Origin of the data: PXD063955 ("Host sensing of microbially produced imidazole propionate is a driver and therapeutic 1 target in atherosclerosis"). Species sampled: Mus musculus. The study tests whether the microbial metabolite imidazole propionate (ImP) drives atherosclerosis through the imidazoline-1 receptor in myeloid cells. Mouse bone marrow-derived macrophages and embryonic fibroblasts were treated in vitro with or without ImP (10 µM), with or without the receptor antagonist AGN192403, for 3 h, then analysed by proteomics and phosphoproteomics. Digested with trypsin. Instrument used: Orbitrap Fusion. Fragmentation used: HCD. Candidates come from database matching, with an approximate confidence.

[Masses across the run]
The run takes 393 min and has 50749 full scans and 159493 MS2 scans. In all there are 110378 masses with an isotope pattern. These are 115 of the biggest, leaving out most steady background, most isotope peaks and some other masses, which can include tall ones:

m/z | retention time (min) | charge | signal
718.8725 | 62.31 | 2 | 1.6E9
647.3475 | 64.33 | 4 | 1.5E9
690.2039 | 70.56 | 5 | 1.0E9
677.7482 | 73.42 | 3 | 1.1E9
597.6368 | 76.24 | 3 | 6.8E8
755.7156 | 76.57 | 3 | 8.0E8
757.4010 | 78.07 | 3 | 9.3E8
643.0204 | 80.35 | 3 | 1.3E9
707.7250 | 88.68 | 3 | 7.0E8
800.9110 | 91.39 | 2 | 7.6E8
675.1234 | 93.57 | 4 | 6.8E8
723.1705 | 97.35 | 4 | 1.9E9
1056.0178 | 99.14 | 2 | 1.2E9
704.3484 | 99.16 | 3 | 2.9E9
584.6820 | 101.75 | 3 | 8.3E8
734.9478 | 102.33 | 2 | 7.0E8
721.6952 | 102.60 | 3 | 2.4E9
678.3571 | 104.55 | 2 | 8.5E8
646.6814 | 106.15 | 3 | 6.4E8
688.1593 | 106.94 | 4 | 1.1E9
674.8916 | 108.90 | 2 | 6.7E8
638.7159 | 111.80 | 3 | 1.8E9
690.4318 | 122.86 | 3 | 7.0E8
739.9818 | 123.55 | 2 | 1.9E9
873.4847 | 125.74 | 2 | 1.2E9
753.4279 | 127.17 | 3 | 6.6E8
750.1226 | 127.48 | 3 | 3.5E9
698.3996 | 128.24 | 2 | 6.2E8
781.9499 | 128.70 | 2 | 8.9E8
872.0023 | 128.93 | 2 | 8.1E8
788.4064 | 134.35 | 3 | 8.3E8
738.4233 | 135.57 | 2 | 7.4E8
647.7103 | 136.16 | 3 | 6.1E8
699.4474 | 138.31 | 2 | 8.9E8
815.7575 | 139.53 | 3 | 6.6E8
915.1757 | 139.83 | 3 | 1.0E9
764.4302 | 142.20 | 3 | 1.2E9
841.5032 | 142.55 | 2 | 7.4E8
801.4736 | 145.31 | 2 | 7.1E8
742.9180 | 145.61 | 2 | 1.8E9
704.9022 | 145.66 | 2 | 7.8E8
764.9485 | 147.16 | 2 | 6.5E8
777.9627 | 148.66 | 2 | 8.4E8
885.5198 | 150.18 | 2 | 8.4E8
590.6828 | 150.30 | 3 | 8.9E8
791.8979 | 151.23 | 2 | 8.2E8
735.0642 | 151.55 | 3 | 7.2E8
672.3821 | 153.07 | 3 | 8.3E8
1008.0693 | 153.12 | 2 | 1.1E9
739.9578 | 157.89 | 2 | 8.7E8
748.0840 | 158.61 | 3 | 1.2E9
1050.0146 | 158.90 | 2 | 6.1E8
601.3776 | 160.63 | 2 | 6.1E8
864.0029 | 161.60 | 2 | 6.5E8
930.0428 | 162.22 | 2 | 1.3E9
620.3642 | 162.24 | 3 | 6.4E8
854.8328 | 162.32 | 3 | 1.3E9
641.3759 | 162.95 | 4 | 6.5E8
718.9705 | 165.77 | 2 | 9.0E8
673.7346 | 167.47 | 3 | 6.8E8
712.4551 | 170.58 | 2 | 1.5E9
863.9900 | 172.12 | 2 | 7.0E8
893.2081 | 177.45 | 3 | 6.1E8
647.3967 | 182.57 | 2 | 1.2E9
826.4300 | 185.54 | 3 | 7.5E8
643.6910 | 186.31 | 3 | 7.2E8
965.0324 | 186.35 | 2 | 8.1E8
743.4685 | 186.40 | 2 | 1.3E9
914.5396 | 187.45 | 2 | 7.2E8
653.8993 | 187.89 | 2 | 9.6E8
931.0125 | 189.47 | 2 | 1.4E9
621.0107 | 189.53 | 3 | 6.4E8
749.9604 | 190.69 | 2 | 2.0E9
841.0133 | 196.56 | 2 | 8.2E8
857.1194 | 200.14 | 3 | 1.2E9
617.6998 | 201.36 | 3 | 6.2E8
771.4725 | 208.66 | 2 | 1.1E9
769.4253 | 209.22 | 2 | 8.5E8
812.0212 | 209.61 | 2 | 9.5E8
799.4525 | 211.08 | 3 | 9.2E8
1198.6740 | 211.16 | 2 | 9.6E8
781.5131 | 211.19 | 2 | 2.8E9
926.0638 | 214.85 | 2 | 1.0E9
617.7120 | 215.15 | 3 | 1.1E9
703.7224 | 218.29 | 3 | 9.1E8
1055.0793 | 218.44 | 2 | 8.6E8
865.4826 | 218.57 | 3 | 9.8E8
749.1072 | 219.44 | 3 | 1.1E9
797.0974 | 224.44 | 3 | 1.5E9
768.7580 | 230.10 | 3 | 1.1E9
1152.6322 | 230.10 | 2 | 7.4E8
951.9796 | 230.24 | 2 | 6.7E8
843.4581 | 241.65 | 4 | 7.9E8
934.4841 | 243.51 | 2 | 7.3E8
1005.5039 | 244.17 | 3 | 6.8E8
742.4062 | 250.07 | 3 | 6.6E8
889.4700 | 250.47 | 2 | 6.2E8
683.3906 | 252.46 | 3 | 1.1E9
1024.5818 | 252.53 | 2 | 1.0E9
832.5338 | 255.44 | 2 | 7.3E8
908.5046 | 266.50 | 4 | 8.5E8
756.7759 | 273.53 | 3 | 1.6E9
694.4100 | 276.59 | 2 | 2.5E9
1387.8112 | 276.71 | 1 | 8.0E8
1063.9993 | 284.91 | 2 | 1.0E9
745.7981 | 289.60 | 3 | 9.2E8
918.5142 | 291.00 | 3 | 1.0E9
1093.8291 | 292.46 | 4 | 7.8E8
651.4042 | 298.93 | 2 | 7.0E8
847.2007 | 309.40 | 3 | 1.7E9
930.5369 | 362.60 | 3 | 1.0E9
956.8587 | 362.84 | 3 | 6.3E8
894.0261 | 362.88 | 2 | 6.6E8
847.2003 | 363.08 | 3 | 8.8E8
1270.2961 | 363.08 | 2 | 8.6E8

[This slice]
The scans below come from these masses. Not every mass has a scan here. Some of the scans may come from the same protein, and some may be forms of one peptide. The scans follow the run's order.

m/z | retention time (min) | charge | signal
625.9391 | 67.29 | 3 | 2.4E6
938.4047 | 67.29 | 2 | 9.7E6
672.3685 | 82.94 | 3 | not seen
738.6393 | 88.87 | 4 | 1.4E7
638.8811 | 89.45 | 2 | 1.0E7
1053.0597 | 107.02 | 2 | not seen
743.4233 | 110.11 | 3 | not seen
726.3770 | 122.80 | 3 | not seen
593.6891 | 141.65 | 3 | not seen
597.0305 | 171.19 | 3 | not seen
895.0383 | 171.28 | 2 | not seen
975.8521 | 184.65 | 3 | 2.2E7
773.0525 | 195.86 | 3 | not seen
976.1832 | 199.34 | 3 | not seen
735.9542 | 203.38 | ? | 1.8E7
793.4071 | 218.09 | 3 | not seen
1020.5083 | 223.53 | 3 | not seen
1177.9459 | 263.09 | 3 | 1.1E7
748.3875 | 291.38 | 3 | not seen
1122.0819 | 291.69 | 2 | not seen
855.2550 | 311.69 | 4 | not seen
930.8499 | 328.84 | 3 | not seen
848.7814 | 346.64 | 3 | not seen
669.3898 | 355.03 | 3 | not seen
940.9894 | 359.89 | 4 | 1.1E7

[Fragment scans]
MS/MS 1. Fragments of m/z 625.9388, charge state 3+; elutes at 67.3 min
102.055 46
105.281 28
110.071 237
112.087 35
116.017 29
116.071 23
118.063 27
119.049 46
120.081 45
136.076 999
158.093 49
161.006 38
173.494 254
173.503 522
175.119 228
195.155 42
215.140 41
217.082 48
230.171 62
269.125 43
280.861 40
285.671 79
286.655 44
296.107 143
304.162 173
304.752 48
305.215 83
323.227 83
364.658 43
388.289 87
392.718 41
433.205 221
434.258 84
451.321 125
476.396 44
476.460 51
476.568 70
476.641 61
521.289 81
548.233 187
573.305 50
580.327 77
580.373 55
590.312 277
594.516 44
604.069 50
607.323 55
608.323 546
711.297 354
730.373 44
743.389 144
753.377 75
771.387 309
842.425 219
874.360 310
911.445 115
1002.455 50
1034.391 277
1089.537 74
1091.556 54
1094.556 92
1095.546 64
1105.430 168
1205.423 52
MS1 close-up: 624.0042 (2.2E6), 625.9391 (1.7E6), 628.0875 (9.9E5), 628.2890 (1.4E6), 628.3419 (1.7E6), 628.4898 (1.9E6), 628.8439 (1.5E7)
Hits:
- (+304.21)-ESSYAC(+57.02)YYDEER, 99%
Protein: Legumain (Lgmn, O89017)
Matched peaks: 102.055 -> imm. E, 112.087 -> imm. R-NH3, 136.076 -> imm. Y, 158.093 -> y1-NH3, 175.119 -> y1, 304.162 -> y2, 305.215 -> intact tag, 433.205 -> y3, 434.258 -> b1, 521.289 -> b2, 548.233 -> y4, 580.327 -> a3, 590.312 -> b3-H2O, 608.323 -> b3, 711.297 -> y5, 743.389 -> a4, 753.377 -> b4-H2O, 771.387 -> b4, 842.425 -> b5, 874.360 -> y6, 1002.455 -> b6, 1034.391 -> y7, 1105.430 -> y8

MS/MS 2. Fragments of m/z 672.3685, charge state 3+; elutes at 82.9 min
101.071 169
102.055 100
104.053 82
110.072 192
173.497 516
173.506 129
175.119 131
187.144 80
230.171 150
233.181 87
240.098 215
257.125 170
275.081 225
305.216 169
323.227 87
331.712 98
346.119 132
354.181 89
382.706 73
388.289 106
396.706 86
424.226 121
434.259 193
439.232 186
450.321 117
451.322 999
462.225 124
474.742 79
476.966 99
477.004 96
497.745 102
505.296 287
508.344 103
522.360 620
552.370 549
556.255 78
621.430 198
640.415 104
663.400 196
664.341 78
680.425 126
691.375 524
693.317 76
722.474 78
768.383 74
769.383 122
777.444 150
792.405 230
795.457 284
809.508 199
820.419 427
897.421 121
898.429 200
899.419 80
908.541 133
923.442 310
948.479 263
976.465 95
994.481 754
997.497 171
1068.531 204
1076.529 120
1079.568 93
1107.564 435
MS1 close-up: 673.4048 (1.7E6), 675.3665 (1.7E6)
Hits:
- TLSHPQQMALLDQTK(+304.21), 99%
Protein: Talin-1 (Tln1, P26039)
Matched peaks: 101.071 -> imm. Q, 104.053 -> imm. M, 110.072 -> imm. H, 187.144 -> a2, 257.125 -> int(QQ), 305.216 -> intact tag, 331.712 -> y3-H2O++, 354.181 -> int(PQQ), 396.706 -> b7++, 439.232 -> b4, 451.322 -> y1, 462.225 -> b8++, 497.745 -> b9++, 552.370 -> y2, 556.255 -> int(PQQMA), 663.400 -> y3-NH3, 664.341 -> b6, 680.425 -> y3, 777.444 -> y4-H2O, 792.405 -> b7, 795.457 -> y4, 908.541 -> y5, 923.442 -> b8, 976.465 -> b9-H2O, 994.481 -> b9, 1079.568 -> a10, 1107.564 -> b10

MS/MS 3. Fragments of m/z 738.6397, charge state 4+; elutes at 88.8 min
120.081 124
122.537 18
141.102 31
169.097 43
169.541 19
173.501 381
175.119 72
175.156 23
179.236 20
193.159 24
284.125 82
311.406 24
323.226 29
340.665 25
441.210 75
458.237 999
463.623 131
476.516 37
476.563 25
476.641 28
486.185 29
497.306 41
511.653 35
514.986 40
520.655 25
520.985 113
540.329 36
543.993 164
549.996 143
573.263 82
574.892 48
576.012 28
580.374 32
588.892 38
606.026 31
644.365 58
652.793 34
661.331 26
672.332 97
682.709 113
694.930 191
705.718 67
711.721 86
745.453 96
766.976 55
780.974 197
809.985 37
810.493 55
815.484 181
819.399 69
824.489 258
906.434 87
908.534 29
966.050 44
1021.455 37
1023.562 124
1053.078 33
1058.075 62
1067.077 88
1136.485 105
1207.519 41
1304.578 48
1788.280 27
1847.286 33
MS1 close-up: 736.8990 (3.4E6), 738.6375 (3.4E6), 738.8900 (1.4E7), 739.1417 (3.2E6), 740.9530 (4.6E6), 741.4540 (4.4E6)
Hits:
- (+304.21)-RK(+304.21)PSVPDTASPADDSFVDPGER, 99%
Protein: SH2/SH3 adapter protein Nck1 (Nck1, Q99M51)
Matched peaks: 120.081 -> imm. F, 141.102 -> int(PA-CO), 169.097 -> int(PA), 175.119 -> y1, 284.125 -> int(PAD), 441.210 -> y4-NH3, 458.237 -> y4, 463.623 -> b7+++, 486.185 -> int(PADDS), 497.306 -> b8+++, 520.985 -> b9+++, 549.996 -> b10+++, 573.263 -> y5, 580.374 -> b5-NH3++, 588.892 -> b5++, 606.026 -> b12+++, 644.365 -> b13+++, 652.793 -> y12++, 672.332 -> y6, 682.709 -> b14+++, 694.930 -> b7++, 711.721 -> b15+++, 745.453 -> b8++, 780.974 -> b9++, 815.484 -> b10-H2O++, 819.399 -> y7, 824.489 -> b10++, 906.434 -> y8, 908.534 -> b12++, 966.050 -> b13++, 1021.455 -> y9, 1023.562 -> b14++, 1058.075 -> b15-H2O++, 1067.077 -> b15++, 1136.485 -> y10, 1207.519 -> y11, 1304.578 -> y12

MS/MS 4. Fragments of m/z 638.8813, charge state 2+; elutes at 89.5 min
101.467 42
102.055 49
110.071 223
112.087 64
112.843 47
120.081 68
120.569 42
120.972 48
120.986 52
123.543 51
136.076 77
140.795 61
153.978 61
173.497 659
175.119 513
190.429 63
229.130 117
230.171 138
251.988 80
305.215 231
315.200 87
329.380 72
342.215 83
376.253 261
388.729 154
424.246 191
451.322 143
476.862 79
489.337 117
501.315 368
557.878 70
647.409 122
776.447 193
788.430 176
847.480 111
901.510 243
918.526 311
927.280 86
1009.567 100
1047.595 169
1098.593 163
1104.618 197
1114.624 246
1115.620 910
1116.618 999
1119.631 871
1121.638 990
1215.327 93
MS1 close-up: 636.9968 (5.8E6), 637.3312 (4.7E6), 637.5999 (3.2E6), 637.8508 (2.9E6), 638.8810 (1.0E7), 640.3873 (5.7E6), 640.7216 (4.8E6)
Hits:
- (+304.21)-ALSAEAALAR, 99%
Protein: Protein arginine N-methyltransferase 3 (Prmt3, Q922H1)
Matched peaks: 102.055 -> imm. E, 112.087 -> imm. R-NH3, 175.119 -> y1, 229.130 -> y2-NH3, 305.215 -> intact tag, 342.215 -> y3-NH3, 376.253 -> b1, 489.337 -> b2, 501.315 -> y5, 647.409 -> b4, 776.447 -> b5, 788.430 -> y8, 847.480 -> b6, 901.510 -> y9, 918.526 -> b7

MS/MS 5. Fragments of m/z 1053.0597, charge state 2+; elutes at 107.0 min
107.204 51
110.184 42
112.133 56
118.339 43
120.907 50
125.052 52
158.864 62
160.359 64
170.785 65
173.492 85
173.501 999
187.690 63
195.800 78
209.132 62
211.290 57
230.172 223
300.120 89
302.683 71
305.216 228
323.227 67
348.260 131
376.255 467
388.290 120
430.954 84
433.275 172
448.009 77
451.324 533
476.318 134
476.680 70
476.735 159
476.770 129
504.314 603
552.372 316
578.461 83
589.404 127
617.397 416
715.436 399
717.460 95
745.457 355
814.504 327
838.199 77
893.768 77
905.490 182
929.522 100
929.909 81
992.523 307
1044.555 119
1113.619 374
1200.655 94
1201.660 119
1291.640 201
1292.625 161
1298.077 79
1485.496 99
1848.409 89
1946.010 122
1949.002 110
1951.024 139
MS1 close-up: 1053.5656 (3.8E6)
Hits:
- (+304.21)-AGALQC(+57.02)SPSDVYTK(+304.21), 99%
Protein: Talin-1 (Tln1, P26039)
Matched peaks: 300.120 -> int(PSD), 305.216 -> intact tag, 348.260 -> a1, 376.255 -> b1, 433.275 -> b2, 451.324 -> y1, 476.318 -> a3, 504.314 -> b3, 552.372 -> y2, 589.404 -> a4, 617.397 -> b4, 715.436 -> y3, 717.460 -> a5, 745.457 -> b5, 814.504 -> y4, 905.490 -> b6, 992.523 -> b7, 1044.555 -> prec-NH3++, 1113.619 -> y7, 1200.655 -> y8, 1201.660 -> y8 13C, 1291.640 -> b10

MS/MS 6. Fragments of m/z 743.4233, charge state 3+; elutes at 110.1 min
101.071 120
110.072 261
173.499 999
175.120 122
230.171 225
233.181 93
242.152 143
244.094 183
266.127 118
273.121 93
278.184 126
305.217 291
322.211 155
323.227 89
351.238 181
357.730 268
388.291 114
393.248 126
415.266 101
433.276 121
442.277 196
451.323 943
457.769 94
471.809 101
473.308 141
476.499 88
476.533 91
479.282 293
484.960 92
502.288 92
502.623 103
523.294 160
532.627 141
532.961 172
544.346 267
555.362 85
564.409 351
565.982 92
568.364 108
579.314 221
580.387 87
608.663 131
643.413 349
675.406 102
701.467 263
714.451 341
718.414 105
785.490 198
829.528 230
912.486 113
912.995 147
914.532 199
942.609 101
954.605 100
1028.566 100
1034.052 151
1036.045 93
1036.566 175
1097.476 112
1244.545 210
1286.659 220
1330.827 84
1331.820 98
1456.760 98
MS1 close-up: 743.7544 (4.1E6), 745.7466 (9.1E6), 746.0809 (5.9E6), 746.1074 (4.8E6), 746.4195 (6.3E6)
Hits:
- (+304.21)-PAAVAAENEEIGAHIK(+304.21), 99%
Protein: Talin-1 (Tln1, P26039)
Matched peaks: 110.072 -> imm. H, 242.152 -> int(AAV), 266.127 -> int(GAH), 305.217 -> intact tag, 351.238 -> y3++, 415.266 -> y5++, 451.323 -> y1, 471.809 -> y6++, 473.308 -> b2, 544.346 -> b3, 564.409 -> y2, 643.413 -> b4, 701.467 -> y3, 714.451 -> b5, 785.490 -> b6, 829.528 -> y5, 914.532 -> b7, 942.609 -> y6, 1028.566 -> b8, 1286.659 -> b10, 1456.760 -> b12

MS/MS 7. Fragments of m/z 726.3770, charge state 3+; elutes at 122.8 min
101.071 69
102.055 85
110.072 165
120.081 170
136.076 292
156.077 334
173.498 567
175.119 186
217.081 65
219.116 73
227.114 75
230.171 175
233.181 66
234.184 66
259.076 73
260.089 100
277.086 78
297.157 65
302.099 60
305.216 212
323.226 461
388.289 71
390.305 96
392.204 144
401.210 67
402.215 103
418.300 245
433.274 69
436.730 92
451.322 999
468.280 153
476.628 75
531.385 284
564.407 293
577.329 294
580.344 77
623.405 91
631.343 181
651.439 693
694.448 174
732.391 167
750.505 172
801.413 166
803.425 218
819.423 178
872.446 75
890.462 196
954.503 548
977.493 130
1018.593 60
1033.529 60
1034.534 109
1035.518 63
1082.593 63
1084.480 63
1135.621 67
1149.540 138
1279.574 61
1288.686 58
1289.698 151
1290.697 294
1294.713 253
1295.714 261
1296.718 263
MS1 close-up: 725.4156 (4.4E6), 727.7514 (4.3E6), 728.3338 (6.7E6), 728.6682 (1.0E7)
Hits:
- (+304.21)-ASNPEFSSVPAQISPEGR, 55%
Protein: Talin-1 (Tln1, P26039), if the peptide is right
Matched peaks: 101.071 -> imm. Q, 102.055 -> imm. E, 120.081 -> imm. F, 175.119 -> y1, 305.216 -> intact tag, 577.329 -> b3, 803.425 -> b5, 954.503 -> y9

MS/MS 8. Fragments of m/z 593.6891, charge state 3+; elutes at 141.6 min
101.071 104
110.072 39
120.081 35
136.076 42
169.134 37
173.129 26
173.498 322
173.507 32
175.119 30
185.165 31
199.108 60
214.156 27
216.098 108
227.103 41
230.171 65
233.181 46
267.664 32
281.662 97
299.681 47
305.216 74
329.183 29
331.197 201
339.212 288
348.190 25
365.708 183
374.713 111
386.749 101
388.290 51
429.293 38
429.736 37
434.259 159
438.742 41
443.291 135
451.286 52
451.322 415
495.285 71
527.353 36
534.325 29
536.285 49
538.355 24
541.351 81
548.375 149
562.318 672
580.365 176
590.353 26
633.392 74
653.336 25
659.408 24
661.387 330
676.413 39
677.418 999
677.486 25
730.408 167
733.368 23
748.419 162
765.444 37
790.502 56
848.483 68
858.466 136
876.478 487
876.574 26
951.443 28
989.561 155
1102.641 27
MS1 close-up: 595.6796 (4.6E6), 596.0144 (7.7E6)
Hits:
- (+304.21)-EQVSQLLPEK(+304.21), 99%
Protein: Deoxynucleoside triphosphate triphosphohydrolase SAMHD1 (Samhd1, Q60710)
Matched peaks: 101.071 -> imm. Q, 199.108 -> int(PE-CO), 216.098 -> int(SQ), 227.103 -> int(PE), 305.216 -> intact tag, 329.183 -> int(SQL), 339.212 -> y3++, 386.749 -> y4-H2O++, 434.259 -> b1, 443.291 -> y5-H2O++, 451.322 -> y1, 534.325 -> a2, 562.318 -> b2, 580.365 -> y2, 633.392 -> a3, 659.408 -> y3-H2O, 661.387 -> b3, 677.418 -> y3, 730.408 -> b4-H2O, 748.419 -> b4, 790.502 -> y4, 848.483 -> a5, 858.466 -> b5-H2O, 876.478 -> b5, 989.561 -> b6, 1102.641 -> b7

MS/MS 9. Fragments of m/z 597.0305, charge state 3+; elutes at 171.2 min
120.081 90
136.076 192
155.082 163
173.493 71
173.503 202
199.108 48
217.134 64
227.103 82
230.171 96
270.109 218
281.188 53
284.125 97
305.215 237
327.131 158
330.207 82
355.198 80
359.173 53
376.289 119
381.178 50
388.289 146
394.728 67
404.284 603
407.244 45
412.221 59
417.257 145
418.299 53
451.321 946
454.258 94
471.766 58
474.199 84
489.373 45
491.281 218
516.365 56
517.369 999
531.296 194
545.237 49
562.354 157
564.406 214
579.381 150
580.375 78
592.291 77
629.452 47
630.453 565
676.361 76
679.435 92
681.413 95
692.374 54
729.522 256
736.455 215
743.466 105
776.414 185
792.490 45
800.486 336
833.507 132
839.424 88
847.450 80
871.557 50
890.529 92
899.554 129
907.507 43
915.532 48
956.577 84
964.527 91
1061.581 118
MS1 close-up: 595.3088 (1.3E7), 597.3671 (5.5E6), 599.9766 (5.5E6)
Hits:
- (+304.21)-VLPEGVGPGDIK(+304.21), 99%
Protein: MHC class II regulatory factor RFX1 (Rfx1, P48377)
Matched peaks: 155.082 -> int(GP), 199.108 -> int(PE-CO), 227.103 -> int(PE), 270.109 -> int(PGD), 284.125 -> int(PEG), 305.215 -> intact tag, 327.131 -> int(GPGD), 376.289 -> a1, 404.284 -> b1, 417.257 -> y5++, 451.321 -> y1, 489.373 -> a2, 517.369 -> b2, 564.406 -> y2, 679.435 -> y3, 736.455 -> y4, 743.466 -> b4, 800.486 -> b5, 833.507 -> y5, 871.557 -> a6, 890.529 -> y6, 899.554 -> b6, 956.577 -> b7
Looks chimeric with: (+304.21)-VLLVPGPEK(+304.21)ET/3 at m/z 597.37, with 630.453 -> b3, 681.413 -> y3, 729.522 -> b4, 907.507 -> y5, 964.527 -> y6, 1061.581 -> y7

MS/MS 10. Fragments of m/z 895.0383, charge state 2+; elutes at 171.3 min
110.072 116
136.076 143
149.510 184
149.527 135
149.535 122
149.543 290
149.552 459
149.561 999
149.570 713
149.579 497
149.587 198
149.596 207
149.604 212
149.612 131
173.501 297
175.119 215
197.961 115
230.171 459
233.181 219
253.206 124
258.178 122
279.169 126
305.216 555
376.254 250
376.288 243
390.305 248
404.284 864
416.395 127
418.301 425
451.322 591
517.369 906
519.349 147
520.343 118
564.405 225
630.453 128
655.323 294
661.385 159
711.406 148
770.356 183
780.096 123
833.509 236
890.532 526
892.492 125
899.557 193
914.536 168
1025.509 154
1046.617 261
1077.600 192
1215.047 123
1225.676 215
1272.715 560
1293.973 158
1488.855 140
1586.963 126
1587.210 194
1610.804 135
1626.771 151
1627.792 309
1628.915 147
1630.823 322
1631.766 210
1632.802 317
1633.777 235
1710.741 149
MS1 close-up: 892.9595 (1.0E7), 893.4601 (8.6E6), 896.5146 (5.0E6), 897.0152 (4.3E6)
The same neutral mass as scan 9, at another charge and at about the same time. Recurring here: scan 9's b1, b2, b6, y1, y2, y5 and y6.
Hits:
- (+304.21)-VLPEGVGPGDIK(+304.21), 99%
Protein: MHC class II regulatory factor RFX1 (Rfx1, P48377)
Matched peaks: 305.216 -> intact tag, 376.288 -> a1, 404.284 -> b1, 451.322 -> y1, 517.369 -> b2, 564.405 -> y2, 833.509 -> y5, 890.532 -> y6, 899.557 -> b6, 1046.617 -> y8, 1225.676 -> b10, 1272.715 -> y10

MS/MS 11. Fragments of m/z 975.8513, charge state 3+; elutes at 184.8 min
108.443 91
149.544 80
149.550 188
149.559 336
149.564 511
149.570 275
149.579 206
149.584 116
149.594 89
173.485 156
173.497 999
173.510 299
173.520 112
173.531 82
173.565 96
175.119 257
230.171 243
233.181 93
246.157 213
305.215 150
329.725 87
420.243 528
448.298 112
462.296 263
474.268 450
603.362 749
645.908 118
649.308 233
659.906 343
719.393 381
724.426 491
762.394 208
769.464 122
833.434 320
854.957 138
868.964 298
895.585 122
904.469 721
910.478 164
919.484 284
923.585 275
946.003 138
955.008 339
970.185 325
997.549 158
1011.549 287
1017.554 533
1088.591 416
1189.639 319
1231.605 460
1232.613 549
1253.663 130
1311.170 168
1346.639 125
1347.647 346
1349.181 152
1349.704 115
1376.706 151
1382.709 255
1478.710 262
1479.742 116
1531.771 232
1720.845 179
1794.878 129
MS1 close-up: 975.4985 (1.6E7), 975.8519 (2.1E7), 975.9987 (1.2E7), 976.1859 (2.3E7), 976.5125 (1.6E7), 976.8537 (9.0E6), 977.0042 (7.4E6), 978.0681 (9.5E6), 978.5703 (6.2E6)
Hits:
- (+304.21)-DK(+304.21)APGQLEC(+57.02)ETAIAALNSC(+57.02)LR, 99%
Protein: Talin-1 (Tln1, P26039)
Matched peaks: 175.119 -> y1, 305.215 -> intact tag, 420.243 -> b1, 462.296 -> b3++, 603.362 -> b6++, 649.308 -> y5, 659.906 -> b7++, 724.426 -> b8++, 762.394 -> y6, 833.434 -> y7, 868.964 -> b10++, 895.585 -> a3, 904.469 -> y8, 910.478 -> b11-H2O++, 919.484 -> b11++, 923.585 -> b3, 946.003 -> b12-H2O++, 955.008 -> b12++, 970.185 -> prec-NH3+++, 1011.549 -> b13++, 1017.554 -> y9, 1088.591 -> y10, 1189.639 -> y11, 1253.663 -> y20++, 1311.170 -> b19-NH3++, 1478.710 -> y13, 1720.845 -> y15

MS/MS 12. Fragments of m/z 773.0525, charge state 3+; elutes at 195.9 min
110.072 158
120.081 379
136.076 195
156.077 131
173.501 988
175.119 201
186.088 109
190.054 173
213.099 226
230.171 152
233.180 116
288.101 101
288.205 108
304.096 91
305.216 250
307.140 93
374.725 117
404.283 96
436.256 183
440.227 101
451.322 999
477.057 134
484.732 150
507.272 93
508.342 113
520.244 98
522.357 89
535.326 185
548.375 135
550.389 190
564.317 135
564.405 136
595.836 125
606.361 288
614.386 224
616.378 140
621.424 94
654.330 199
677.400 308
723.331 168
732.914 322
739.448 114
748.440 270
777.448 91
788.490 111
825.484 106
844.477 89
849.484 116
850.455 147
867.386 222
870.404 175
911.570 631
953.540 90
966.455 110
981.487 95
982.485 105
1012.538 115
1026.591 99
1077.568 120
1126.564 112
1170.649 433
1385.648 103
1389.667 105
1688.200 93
Hits:
- (+304.21)-MVAAATNNLC(+57.02)EAANAAVQGH, 99%
Protein: Talin-1 (Tln1, P26039)
Matched peaks: 110.072 -> imm. H, 156.077 -> y1, 213.099 -> y2, 305.216 -> intact tag, 436.256 -> b1, 440.227 -> y4, 535.326 -> b2, 606.361 -> b3, 677.400 -> b4, 748.440 -> b5, 849.484 -> b6, 1077.568 -> b8

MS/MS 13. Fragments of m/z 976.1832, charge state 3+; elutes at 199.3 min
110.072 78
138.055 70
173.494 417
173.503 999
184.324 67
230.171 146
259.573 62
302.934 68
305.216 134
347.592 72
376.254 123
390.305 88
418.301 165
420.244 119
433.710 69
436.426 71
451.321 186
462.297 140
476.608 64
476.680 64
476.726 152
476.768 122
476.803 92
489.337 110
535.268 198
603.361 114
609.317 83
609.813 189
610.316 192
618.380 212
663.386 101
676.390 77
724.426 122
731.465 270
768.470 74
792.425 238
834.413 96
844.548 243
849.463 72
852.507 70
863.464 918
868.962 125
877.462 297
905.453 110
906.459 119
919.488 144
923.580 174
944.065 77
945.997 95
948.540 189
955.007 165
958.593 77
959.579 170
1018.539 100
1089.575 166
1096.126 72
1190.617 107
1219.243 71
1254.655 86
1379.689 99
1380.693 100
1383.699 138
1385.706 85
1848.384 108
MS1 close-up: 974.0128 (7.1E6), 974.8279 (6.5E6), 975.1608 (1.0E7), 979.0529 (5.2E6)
Against scan 11, this peptide measures about 1.00 Da heavier. Shared peaks include scan 11's b1, b3, b3++, b6++, b8++, b10++, b11++ and b12++. Moved by the same mass: that scan's y7 to 834.413, y8 to 905.453, y9 to 1018.539, y10 to 1089.575, y11 to 1190.617.
Hits:
- (+304.21)-DK(+304.21)APGQLEC(+57.02)ETAIAALN(+0.98)SC(+57.02)LR, 95%
Protein: Talin-1 (Tln1, P26039)
Matched peaks: 305.216 -> intact tag, 420.244 -> b1, 462.297 -> b3++, 535.268 -> y4, 603.361 -> b6++, 724.426 -> b8++, 834.413 -> y7, 868.962 -> b10++, 905.453 -> y8, 906.459 -> y8 13C, 919.488 -> b11++, 923.580 -> b3, 945.997 -> b12-H2O++, 955.007 -> b12++, 1018.539 -> y9, 1089.575 -> y10, 1190.617 -> y11

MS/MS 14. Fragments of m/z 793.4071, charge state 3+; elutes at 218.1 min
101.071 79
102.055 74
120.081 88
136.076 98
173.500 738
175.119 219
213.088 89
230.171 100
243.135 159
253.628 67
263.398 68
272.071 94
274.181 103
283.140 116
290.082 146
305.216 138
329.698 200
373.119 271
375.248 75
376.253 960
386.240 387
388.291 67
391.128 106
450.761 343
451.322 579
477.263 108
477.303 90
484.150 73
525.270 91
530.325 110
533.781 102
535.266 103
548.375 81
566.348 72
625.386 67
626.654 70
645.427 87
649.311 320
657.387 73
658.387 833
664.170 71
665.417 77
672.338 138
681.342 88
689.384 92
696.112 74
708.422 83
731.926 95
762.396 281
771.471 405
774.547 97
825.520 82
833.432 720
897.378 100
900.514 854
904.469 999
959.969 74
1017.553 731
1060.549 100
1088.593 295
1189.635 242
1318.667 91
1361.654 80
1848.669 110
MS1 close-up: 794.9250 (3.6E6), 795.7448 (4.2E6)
Relative to scan 11, the neutral mass is about 547.33 Da lighter. The peaks in common include that scan's y1, y5, y6, y7, y8, y9, y10 and y11. Moved by the same mass: that scan's b3 to 376.253 (b1 here).
Hits:
- (+304.21)-APGQLEC(+57.02)ETAIAALNSC(+57.02)LR, 99%
Protein: Talin-1 (Tln1, P26039)
Matched peaks: 101.071 -> imm. Q, 102.055 -> imm. E, 175.119 -> y1, 243.135 -> int(LE), 272.071 -> int(EC(+57.02)-H2O), 283.140 -> int(PGQ), 290.082 -> int(EC(+57.02)), 305.216 -> intact tag, 373.119 -> int(C(+57.02)ET-H2O), 376.253 -> b1, 391.128 -> int(C(+57.02)ET), 525.270 -> int(PGQLE), 530.325 -> b3, 535.266 -> y4, 649.311 -> y5, 658.387 -> b4, 762.396 -> y6, 771.471 -> b5, 833.432 -> y7, 900.514 -> b6, 904.469 -> y8, 1017.553 -> y9, 1060.549 -> b7, 1088.593 -> y10, 1189.635 -> y11

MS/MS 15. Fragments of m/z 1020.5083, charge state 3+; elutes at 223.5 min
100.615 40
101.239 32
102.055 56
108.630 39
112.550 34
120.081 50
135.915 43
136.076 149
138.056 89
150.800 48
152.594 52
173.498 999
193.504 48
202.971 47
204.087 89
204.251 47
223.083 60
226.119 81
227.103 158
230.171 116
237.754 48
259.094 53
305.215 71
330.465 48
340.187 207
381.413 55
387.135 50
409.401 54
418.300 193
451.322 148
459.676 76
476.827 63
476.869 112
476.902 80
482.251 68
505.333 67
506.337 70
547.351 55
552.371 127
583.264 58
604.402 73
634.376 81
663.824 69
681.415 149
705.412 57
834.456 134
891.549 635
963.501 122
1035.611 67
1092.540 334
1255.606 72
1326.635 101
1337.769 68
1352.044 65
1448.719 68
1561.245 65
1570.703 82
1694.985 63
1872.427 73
Hits:
- (+304.21)-TVEAEEEYAEDC(+57.02)PELVPIETK(+304.21), 90%
Protein: Zinc-regulated GTPase metalloprotein activator 1 (Zng1, Q8VEH6)
Matched peaks: 102.055 -> imm. E, 136.076 -> imm. Y, 305.215 -> intact tag, 340.187 -> int(PEL), 387.135 -> int(C(+57.02)PE), 451.322 -> y1, 505.333 -> b2, 552.371 -> y2, 634.376 -> b3, 681.415 -> y3, 705.412 -> b4, 834.456 -> b5, 891.549 -> y5, 963.501 -> b6, 1092.540 -> b7, 1255.606 -> b8, 1326.635 -> b9, 1570.703 -> b11

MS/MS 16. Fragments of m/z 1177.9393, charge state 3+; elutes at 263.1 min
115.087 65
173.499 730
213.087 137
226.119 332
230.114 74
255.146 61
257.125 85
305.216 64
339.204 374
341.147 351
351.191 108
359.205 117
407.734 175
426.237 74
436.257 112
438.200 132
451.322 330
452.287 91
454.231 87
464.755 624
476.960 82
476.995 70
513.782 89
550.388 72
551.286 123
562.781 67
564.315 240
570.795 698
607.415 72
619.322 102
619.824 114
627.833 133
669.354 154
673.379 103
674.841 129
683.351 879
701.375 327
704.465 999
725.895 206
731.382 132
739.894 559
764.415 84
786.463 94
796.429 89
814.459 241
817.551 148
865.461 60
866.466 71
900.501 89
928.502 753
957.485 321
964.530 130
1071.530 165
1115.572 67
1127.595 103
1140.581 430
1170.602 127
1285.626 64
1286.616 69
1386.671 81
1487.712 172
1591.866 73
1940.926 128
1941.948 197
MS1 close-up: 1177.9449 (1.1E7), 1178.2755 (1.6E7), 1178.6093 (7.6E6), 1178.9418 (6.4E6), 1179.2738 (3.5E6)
Hits:
- (+304.21)-MQHLNPDPQLIPDQITTDVNPEC(+57.02)LVSPR, 99%
Protein: Fermitin family homolog 2 (Fermt2, Q8CIB5)
Matched peaks: 213.087 -> int(PD), 226.119 -> int(PQ), 255.146 -> y2-NH3, 305.216 -> intact tag, 339.204 -> int(PQL), 341.147 -> int(DPQ), 351.191 -> b3++, 359.205 -> y3, 407.734 -> b4++, 436.257 -> b1, 438.200 -> int(PDPQ), 452.287 -> int(PQLI), 454.231 -> int(DPQL), 464.755 -> b5++, 551.286 -> int(PDPQL), 564.315 -> b2, 570.795 -> b7++, 619.322 -> b8++, 619.824 -> b8++ 13C, 673.379 -> a3, 674.841 -> b9-NH3++, 683.351 -> b9++, 701.375 -> b3, 739.894 -> b10++, 786.463 -> a4, 796.429 -> b11++, 814.459 -> b4, 900.501 -> a5, 928.502 -> b5, 957.485 -> y8, 1071.530 -> y9, 1115.572 -> b17-NH3++, 1140.581 -> b7, 1170.602 -> y10, 1285.626 -> y11, 1386.671 -> y12, 1487.712 -> y13, 1591.866 -> b11

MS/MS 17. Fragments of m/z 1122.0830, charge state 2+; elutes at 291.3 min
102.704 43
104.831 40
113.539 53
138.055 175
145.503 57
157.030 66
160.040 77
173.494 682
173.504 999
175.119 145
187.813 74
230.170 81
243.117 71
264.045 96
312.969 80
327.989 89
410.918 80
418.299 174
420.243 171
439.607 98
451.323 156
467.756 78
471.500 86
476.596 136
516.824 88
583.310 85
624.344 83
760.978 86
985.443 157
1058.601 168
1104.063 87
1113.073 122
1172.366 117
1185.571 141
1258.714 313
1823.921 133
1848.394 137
Hits:
- (+304.21)-DYTGEDVTPENFLAVLR, 90%
Protein: Legumain (Lgmn, O89017)
Matched peaks: 175.119 -> y1, 420.243 -> b1, 583.310 -> b2, 985.443 -> b6, 1058.601 -> y9, 1113.073 -> prec-H2O++, 1185.571 -> b8, 1258.714 -> y11, 1823.921 -> y16

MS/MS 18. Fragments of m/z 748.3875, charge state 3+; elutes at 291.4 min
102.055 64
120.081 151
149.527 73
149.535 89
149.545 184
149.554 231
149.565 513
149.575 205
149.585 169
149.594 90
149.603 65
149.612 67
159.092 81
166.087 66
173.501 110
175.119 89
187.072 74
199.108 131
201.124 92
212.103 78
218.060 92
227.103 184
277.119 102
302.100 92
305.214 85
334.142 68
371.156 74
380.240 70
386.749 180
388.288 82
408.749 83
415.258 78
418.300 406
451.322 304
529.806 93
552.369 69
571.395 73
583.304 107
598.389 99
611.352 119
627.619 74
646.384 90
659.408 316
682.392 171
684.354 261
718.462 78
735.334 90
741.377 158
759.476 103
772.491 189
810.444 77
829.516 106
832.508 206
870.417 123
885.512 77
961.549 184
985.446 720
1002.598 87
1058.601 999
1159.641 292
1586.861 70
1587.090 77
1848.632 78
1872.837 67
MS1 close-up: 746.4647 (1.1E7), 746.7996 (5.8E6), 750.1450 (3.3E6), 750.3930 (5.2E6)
The same neutral mass as scan 17, in a different charge state and at about the same time. Recurring here: scan 17's b2, b6, y1 and y9.
Hits:
- (+304.21)-DYTGEDVTPENFLAVLR, 99%
Protein: Legumain (Lgmn, O89017)
Matched peaks: 102.055 -> imm. E, 120.081 -> imm. F, 175.119 -> y1, 302.100 -> int(GED), 305.214 -> intact tag, 529.806 -> y9++, 571.395 -> y5, 583.304 -> b2, 684.354 -> b3, 718.462 -> y6, 741.377 -> b4, 832.508 -> y7, 870.417 -> b5, 961.549 -> y8, 985.446 -> b6, 1058.601 -> y9, 1159.641 -> y10

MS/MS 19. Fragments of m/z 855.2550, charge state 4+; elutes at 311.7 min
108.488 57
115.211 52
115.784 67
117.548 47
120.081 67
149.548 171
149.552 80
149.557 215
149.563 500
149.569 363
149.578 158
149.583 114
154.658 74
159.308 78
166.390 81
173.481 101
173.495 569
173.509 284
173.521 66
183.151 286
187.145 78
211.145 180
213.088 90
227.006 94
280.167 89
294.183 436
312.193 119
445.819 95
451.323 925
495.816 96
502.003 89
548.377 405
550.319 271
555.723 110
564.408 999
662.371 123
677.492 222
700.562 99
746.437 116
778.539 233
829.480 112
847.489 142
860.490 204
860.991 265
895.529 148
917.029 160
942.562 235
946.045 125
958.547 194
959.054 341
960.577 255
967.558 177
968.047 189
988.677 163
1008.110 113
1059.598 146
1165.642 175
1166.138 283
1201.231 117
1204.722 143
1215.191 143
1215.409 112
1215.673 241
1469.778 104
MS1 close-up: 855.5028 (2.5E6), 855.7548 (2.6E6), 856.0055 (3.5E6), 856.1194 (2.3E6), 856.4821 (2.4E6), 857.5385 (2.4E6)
Hits:
- (+304.21)-ASSPISLPPVTHLDLTPSPDVPLTILK(+304.21) isolated at M+1, 99%
Protein: Legumain (Lgmn, O89017)
Matched peaks: 294.183 -> int(PPV), 312.193 -> int(LTP), 451.323 -> y1, 550.319 -> b3, 564.408 -> y2, 677.492 -> y3, 746.437 -> b12++, 778.539 -> y4, 829.480 -> b6-H2O, 847.489 -> b6, 860.490 -> b14++, 860.991 -> b14++ 13C, 917.029 -> b15++, 942.562 -> b7-H2O, 958.547 -> b16-H2O++, 959.054 -> b16-H2O++ 13C, 960.577 -> b7, 967.558 -> b16++, 988.677 -> y6, 1059.598 -> b18++, 1165.642 -> b20++, 1166.138 -> b20++ 13C

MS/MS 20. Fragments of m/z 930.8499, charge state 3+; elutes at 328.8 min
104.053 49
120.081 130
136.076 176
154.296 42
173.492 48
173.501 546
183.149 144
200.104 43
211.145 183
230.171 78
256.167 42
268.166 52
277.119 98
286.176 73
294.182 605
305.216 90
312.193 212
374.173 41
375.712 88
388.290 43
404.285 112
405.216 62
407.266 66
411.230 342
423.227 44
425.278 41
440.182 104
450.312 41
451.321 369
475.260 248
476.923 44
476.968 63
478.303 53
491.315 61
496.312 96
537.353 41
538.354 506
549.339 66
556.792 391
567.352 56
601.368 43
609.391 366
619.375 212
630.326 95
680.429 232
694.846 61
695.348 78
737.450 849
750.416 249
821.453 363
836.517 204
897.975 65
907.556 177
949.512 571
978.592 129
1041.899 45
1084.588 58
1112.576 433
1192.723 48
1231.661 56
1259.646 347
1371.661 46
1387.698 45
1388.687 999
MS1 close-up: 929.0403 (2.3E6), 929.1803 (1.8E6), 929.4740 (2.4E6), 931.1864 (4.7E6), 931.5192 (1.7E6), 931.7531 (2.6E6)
Hits:
- (+304.21)-VSQMAQYFEPLTLAAVGAASK(+304.21), 99%
Protein: Talin-1 (Tln1, P26039)
Matched peaks: 104.053 -> imm. M, 120.081 -> imm. F, 136.076 -> imm. Y, 183.149 -> int(PL-CO), 200.104 -> int(AQ), 211.145 -> int(PL), 256.167 -> int(LAA), 268.166 -> int(TLA-H2O), 277.119 -> int(FE), 286.176 -> int(TLA), 294.182 -> int(PLT-H2O), 305.216 -> intact tag, 312.193 -> int(PLT), 374.173 -> int(FEP), 404.285 -> b1, 425.278 -> int(PLTL), 440.182 -> int(YFE), 451.321 -> y1, 491.315 -> b2, 496.312 -> int(PLTLA), 538.354 -> y2, 567.352 -> int(PLTLAA), 601.368 -> b3-H2O, 609.391 -> y3, 619.375 -> b3, 680.429 -> y4, 737.450 -> y5, 750.416 -> b4, 821.453 -> b5, 836.517 -> y6, 907.556 -> y7, 949.512 -> b6, 978.592 -> y8, 1084.588 -> a7, 1112.576 -> b7, 1192.723 -> y10, 1259.646 -> b8, 1371.661 -> b9-NH3, 1388.687 -> b9

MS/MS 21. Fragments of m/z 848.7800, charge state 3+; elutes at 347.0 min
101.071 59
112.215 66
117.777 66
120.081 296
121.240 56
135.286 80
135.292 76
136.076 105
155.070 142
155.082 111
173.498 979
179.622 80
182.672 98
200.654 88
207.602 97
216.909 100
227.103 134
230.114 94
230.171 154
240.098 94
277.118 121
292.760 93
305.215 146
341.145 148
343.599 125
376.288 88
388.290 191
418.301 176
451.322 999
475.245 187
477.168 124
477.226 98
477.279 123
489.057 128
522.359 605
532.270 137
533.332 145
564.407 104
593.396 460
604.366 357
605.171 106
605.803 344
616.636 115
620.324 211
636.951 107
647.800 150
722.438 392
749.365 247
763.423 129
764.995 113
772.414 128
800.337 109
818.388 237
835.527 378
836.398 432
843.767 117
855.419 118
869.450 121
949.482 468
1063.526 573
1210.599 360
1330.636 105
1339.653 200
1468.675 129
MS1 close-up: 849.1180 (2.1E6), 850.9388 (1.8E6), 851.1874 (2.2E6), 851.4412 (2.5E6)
Hits:
- (+304.21)-EADESLNFEEQILEAAK(+304.21), 99%
Protein: Talin-1 (Tln1, P26039)
Matched peaks: 101.071 -> imm. Q, 120.081 -> imm. F, 277.118 -> int(FE), 305.215 -> intact tag, 451.322 -> y1, 522.359 -> y2, 593.396 -> y3, 620.324 -> b3, 722.438 -> y4, 749.365 -> b4, 818.388 -> b5-H2O, 835.527 -> y5, 836.398 -> b5, 949.482 -> b6, 1063.526 -> b7, 1210.599 -> b8, 1468.675 -> b10

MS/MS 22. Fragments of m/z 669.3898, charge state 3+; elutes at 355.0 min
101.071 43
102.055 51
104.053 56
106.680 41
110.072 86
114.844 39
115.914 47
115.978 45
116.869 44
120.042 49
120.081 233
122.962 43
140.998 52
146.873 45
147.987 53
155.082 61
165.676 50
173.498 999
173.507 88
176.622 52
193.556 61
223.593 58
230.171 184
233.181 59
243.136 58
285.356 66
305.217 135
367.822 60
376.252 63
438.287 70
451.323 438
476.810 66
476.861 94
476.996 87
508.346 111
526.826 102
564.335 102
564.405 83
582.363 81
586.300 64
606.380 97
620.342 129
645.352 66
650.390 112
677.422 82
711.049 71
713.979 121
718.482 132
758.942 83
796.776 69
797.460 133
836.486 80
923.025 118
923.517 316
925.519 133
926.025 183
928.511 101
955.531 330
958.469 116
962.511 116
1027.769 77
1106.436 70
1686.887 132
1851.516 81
Hits: unknown

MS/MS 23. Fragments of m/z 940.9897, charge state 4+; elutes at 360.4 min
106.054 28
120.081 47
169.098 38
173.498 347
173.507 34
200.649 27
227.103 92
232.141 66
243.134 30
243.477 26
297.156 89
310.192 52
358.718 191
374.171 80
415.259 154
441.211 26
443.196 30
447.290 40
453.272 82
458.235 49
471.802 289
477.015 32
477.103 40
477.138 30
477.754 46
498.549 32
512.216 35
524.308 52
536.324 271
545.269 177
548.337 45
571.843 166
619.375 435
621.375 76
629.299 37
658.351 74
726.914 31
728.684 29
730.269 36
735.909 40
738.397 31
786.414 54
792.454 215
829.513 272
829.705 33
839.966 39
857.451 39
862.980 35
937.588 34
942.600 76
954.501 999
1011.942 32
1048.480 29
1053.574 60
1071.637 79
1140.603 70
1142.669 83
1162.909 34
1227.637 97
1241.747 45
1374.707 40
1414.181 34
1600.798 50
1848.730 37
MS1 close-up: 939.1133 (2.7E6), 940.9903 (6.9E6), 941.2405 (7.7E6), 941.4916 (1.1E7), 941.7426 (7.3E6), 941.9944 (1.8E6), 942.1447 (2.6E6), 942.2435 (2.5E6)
Hits:
- (+304.21)-AATAPLLEAVDNLSAFASNPEFSSVPAQISPEGR, 99%
Protein: Talin-1 (Tln1, P26039)
Matched peaks: 120.081 -> imm. F, 169.098 -> int(AP), 227.103 -> int(PE), 232.141 -> y2, 243.134 -> int(LE), 297.156 -> int(PAQ), 374.171 -> int(PEF), 441.211 -> y4-NH3, 447.290 -> b2, 453.272 -> int(PLLE), 458.235 -> y4, 477.754 -> y9++, 524.308 -> int(PLLEA), 545.269 -> y5, 548.337 -> b3, 619.375 -> b4, 658.351 -> y6, 786.414 -> y7, 829.513 -> b6, 857.451 -> y8, 942.600 -> b7, 954.501 -> y9, 1053.574 -> y10, 1071.637 -> b8, 1140.603 -> y11, 1142.669 -> b9, 1227.637 -> y12, 1241.747 -> b10, 1374.707 -> y13, 1600.798 -> y15

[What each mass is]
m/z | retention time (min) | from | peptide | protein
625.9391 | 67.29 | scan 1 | (+304.21)-ESSYAC(+57.02)YYDEER | Lgmn
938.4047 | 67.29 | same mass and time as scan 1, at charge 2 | (+304.21)-ESSYAC(+57.02)YYDEER | Lgmn
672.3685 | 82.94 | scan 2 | TLSHPQQMALLDQTK(+304.21) | Tln1
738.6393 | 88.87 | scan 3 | (+304.21)-RK(+304.21)PSVPDTASPADDSFVDPGER | Nck1
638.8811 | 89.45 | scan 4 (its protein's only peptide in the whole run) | (+304.21)-ALSAEAALAR | Prmt3 (rests on one peptide)
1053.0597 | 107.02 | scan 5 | (+304.21)-AGALQC(+57.02)SPSDVYTK(+304.21) | Tln1
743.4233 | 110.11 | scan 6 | (+304.21)-PAAVAAENEEIGAHIK(+304.21) | Tln1
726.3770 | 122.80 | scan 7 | (+304.21)-ASNPEFSSVPAQISPEGR (uncertain) | Tln1, if the peptide is right
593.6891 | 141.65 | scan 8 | (+304.21)-EQVSQLLPEK(+304.21) | Samhd1
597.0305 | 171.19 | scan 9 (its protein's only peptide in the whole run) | (+304.21)-VLPEGVGPGDIK(+304.21) | Rfx1 (rests on one peptide)
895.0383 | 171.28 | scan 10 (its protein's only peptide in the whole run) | (+304.21)-VLPEGVGPGDIK(+304.21) | Rfx1 (rests on one peptide)
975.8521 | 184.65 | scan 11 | (+304.21)-DK(+304.21)APGQLEC(+57.02)ETAIAALNSC(+57.02)LR | Tln1
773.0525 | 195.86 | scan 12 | (+304.21)-MVAAATNNLC(+57.02)EAANAAVQGH | Tln1
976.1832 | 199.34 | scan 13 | (+304.21)-DK(+304.21)APGQLEC(+57.02)ETAIAALN(+0.98)SC(+57.02)LR | Tln1
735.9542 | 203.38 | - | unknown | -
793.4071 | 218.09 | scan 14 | (+304.21)-APGQLEC(+57.02)ETAIAALNSC(+57.02)LR | Tln1
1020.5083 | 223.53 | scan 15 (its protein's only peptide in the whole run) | (+304.21)-TVEAEEEYAEDC(+57.02)PELVPIETK(+304.21) | Zng1 (rests on one peptide)
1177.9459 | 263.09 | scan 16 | (+304.21)-MQHLNPDPQLIPDQITTDVNPEC(+57.02)LVSPR | Fermt2
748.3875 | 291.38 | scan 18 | (+304.21)-DYTGEDVTPENFLAVLR | Lgmn
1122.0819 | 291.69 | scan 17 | (+304.21)-DYTGEDVTPENFLAVLR | Lgmn
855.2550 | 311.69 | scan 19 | (+304.21)-ASSPISLPPVTHLDLTPSPDVPLTILK(+304.21) isolated at M+1 | Lgmn
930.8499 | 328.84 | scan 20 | (+304.21)-VSQMAQYFEPLTLAAVGAASK(+304.21) | Tln1
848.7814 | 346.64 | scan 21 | (+304.21)-EADESLNFEEQILEAAK(+304.21) | Tln1
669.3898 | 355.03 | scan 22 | unknown | -
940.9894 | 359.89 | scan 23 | (+304.21)-AATAPLLEAVDNLSAFASNPEFSSVPAQISPEGR | Tln1

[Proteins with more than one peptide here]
- Scans 1, 17, 18 and 19: 3 peptides of Legumain (Lgmn, O89017). These scans cover residues 104-120, 216-227 and 292-318 of its 435 residues.
- Scans 2, 5, 6, 11, 12, 13, 14, 20, 21 and 23: 9 peptides of Talin-1 (Tln1, P26039). These scans cover residues 1560-1593, 1653-1673, 1731-1766, 1902-1917, 1934-1947, 2334-2350 and 2399-2418 of its 2541 residues. Scan 7 may belong here too.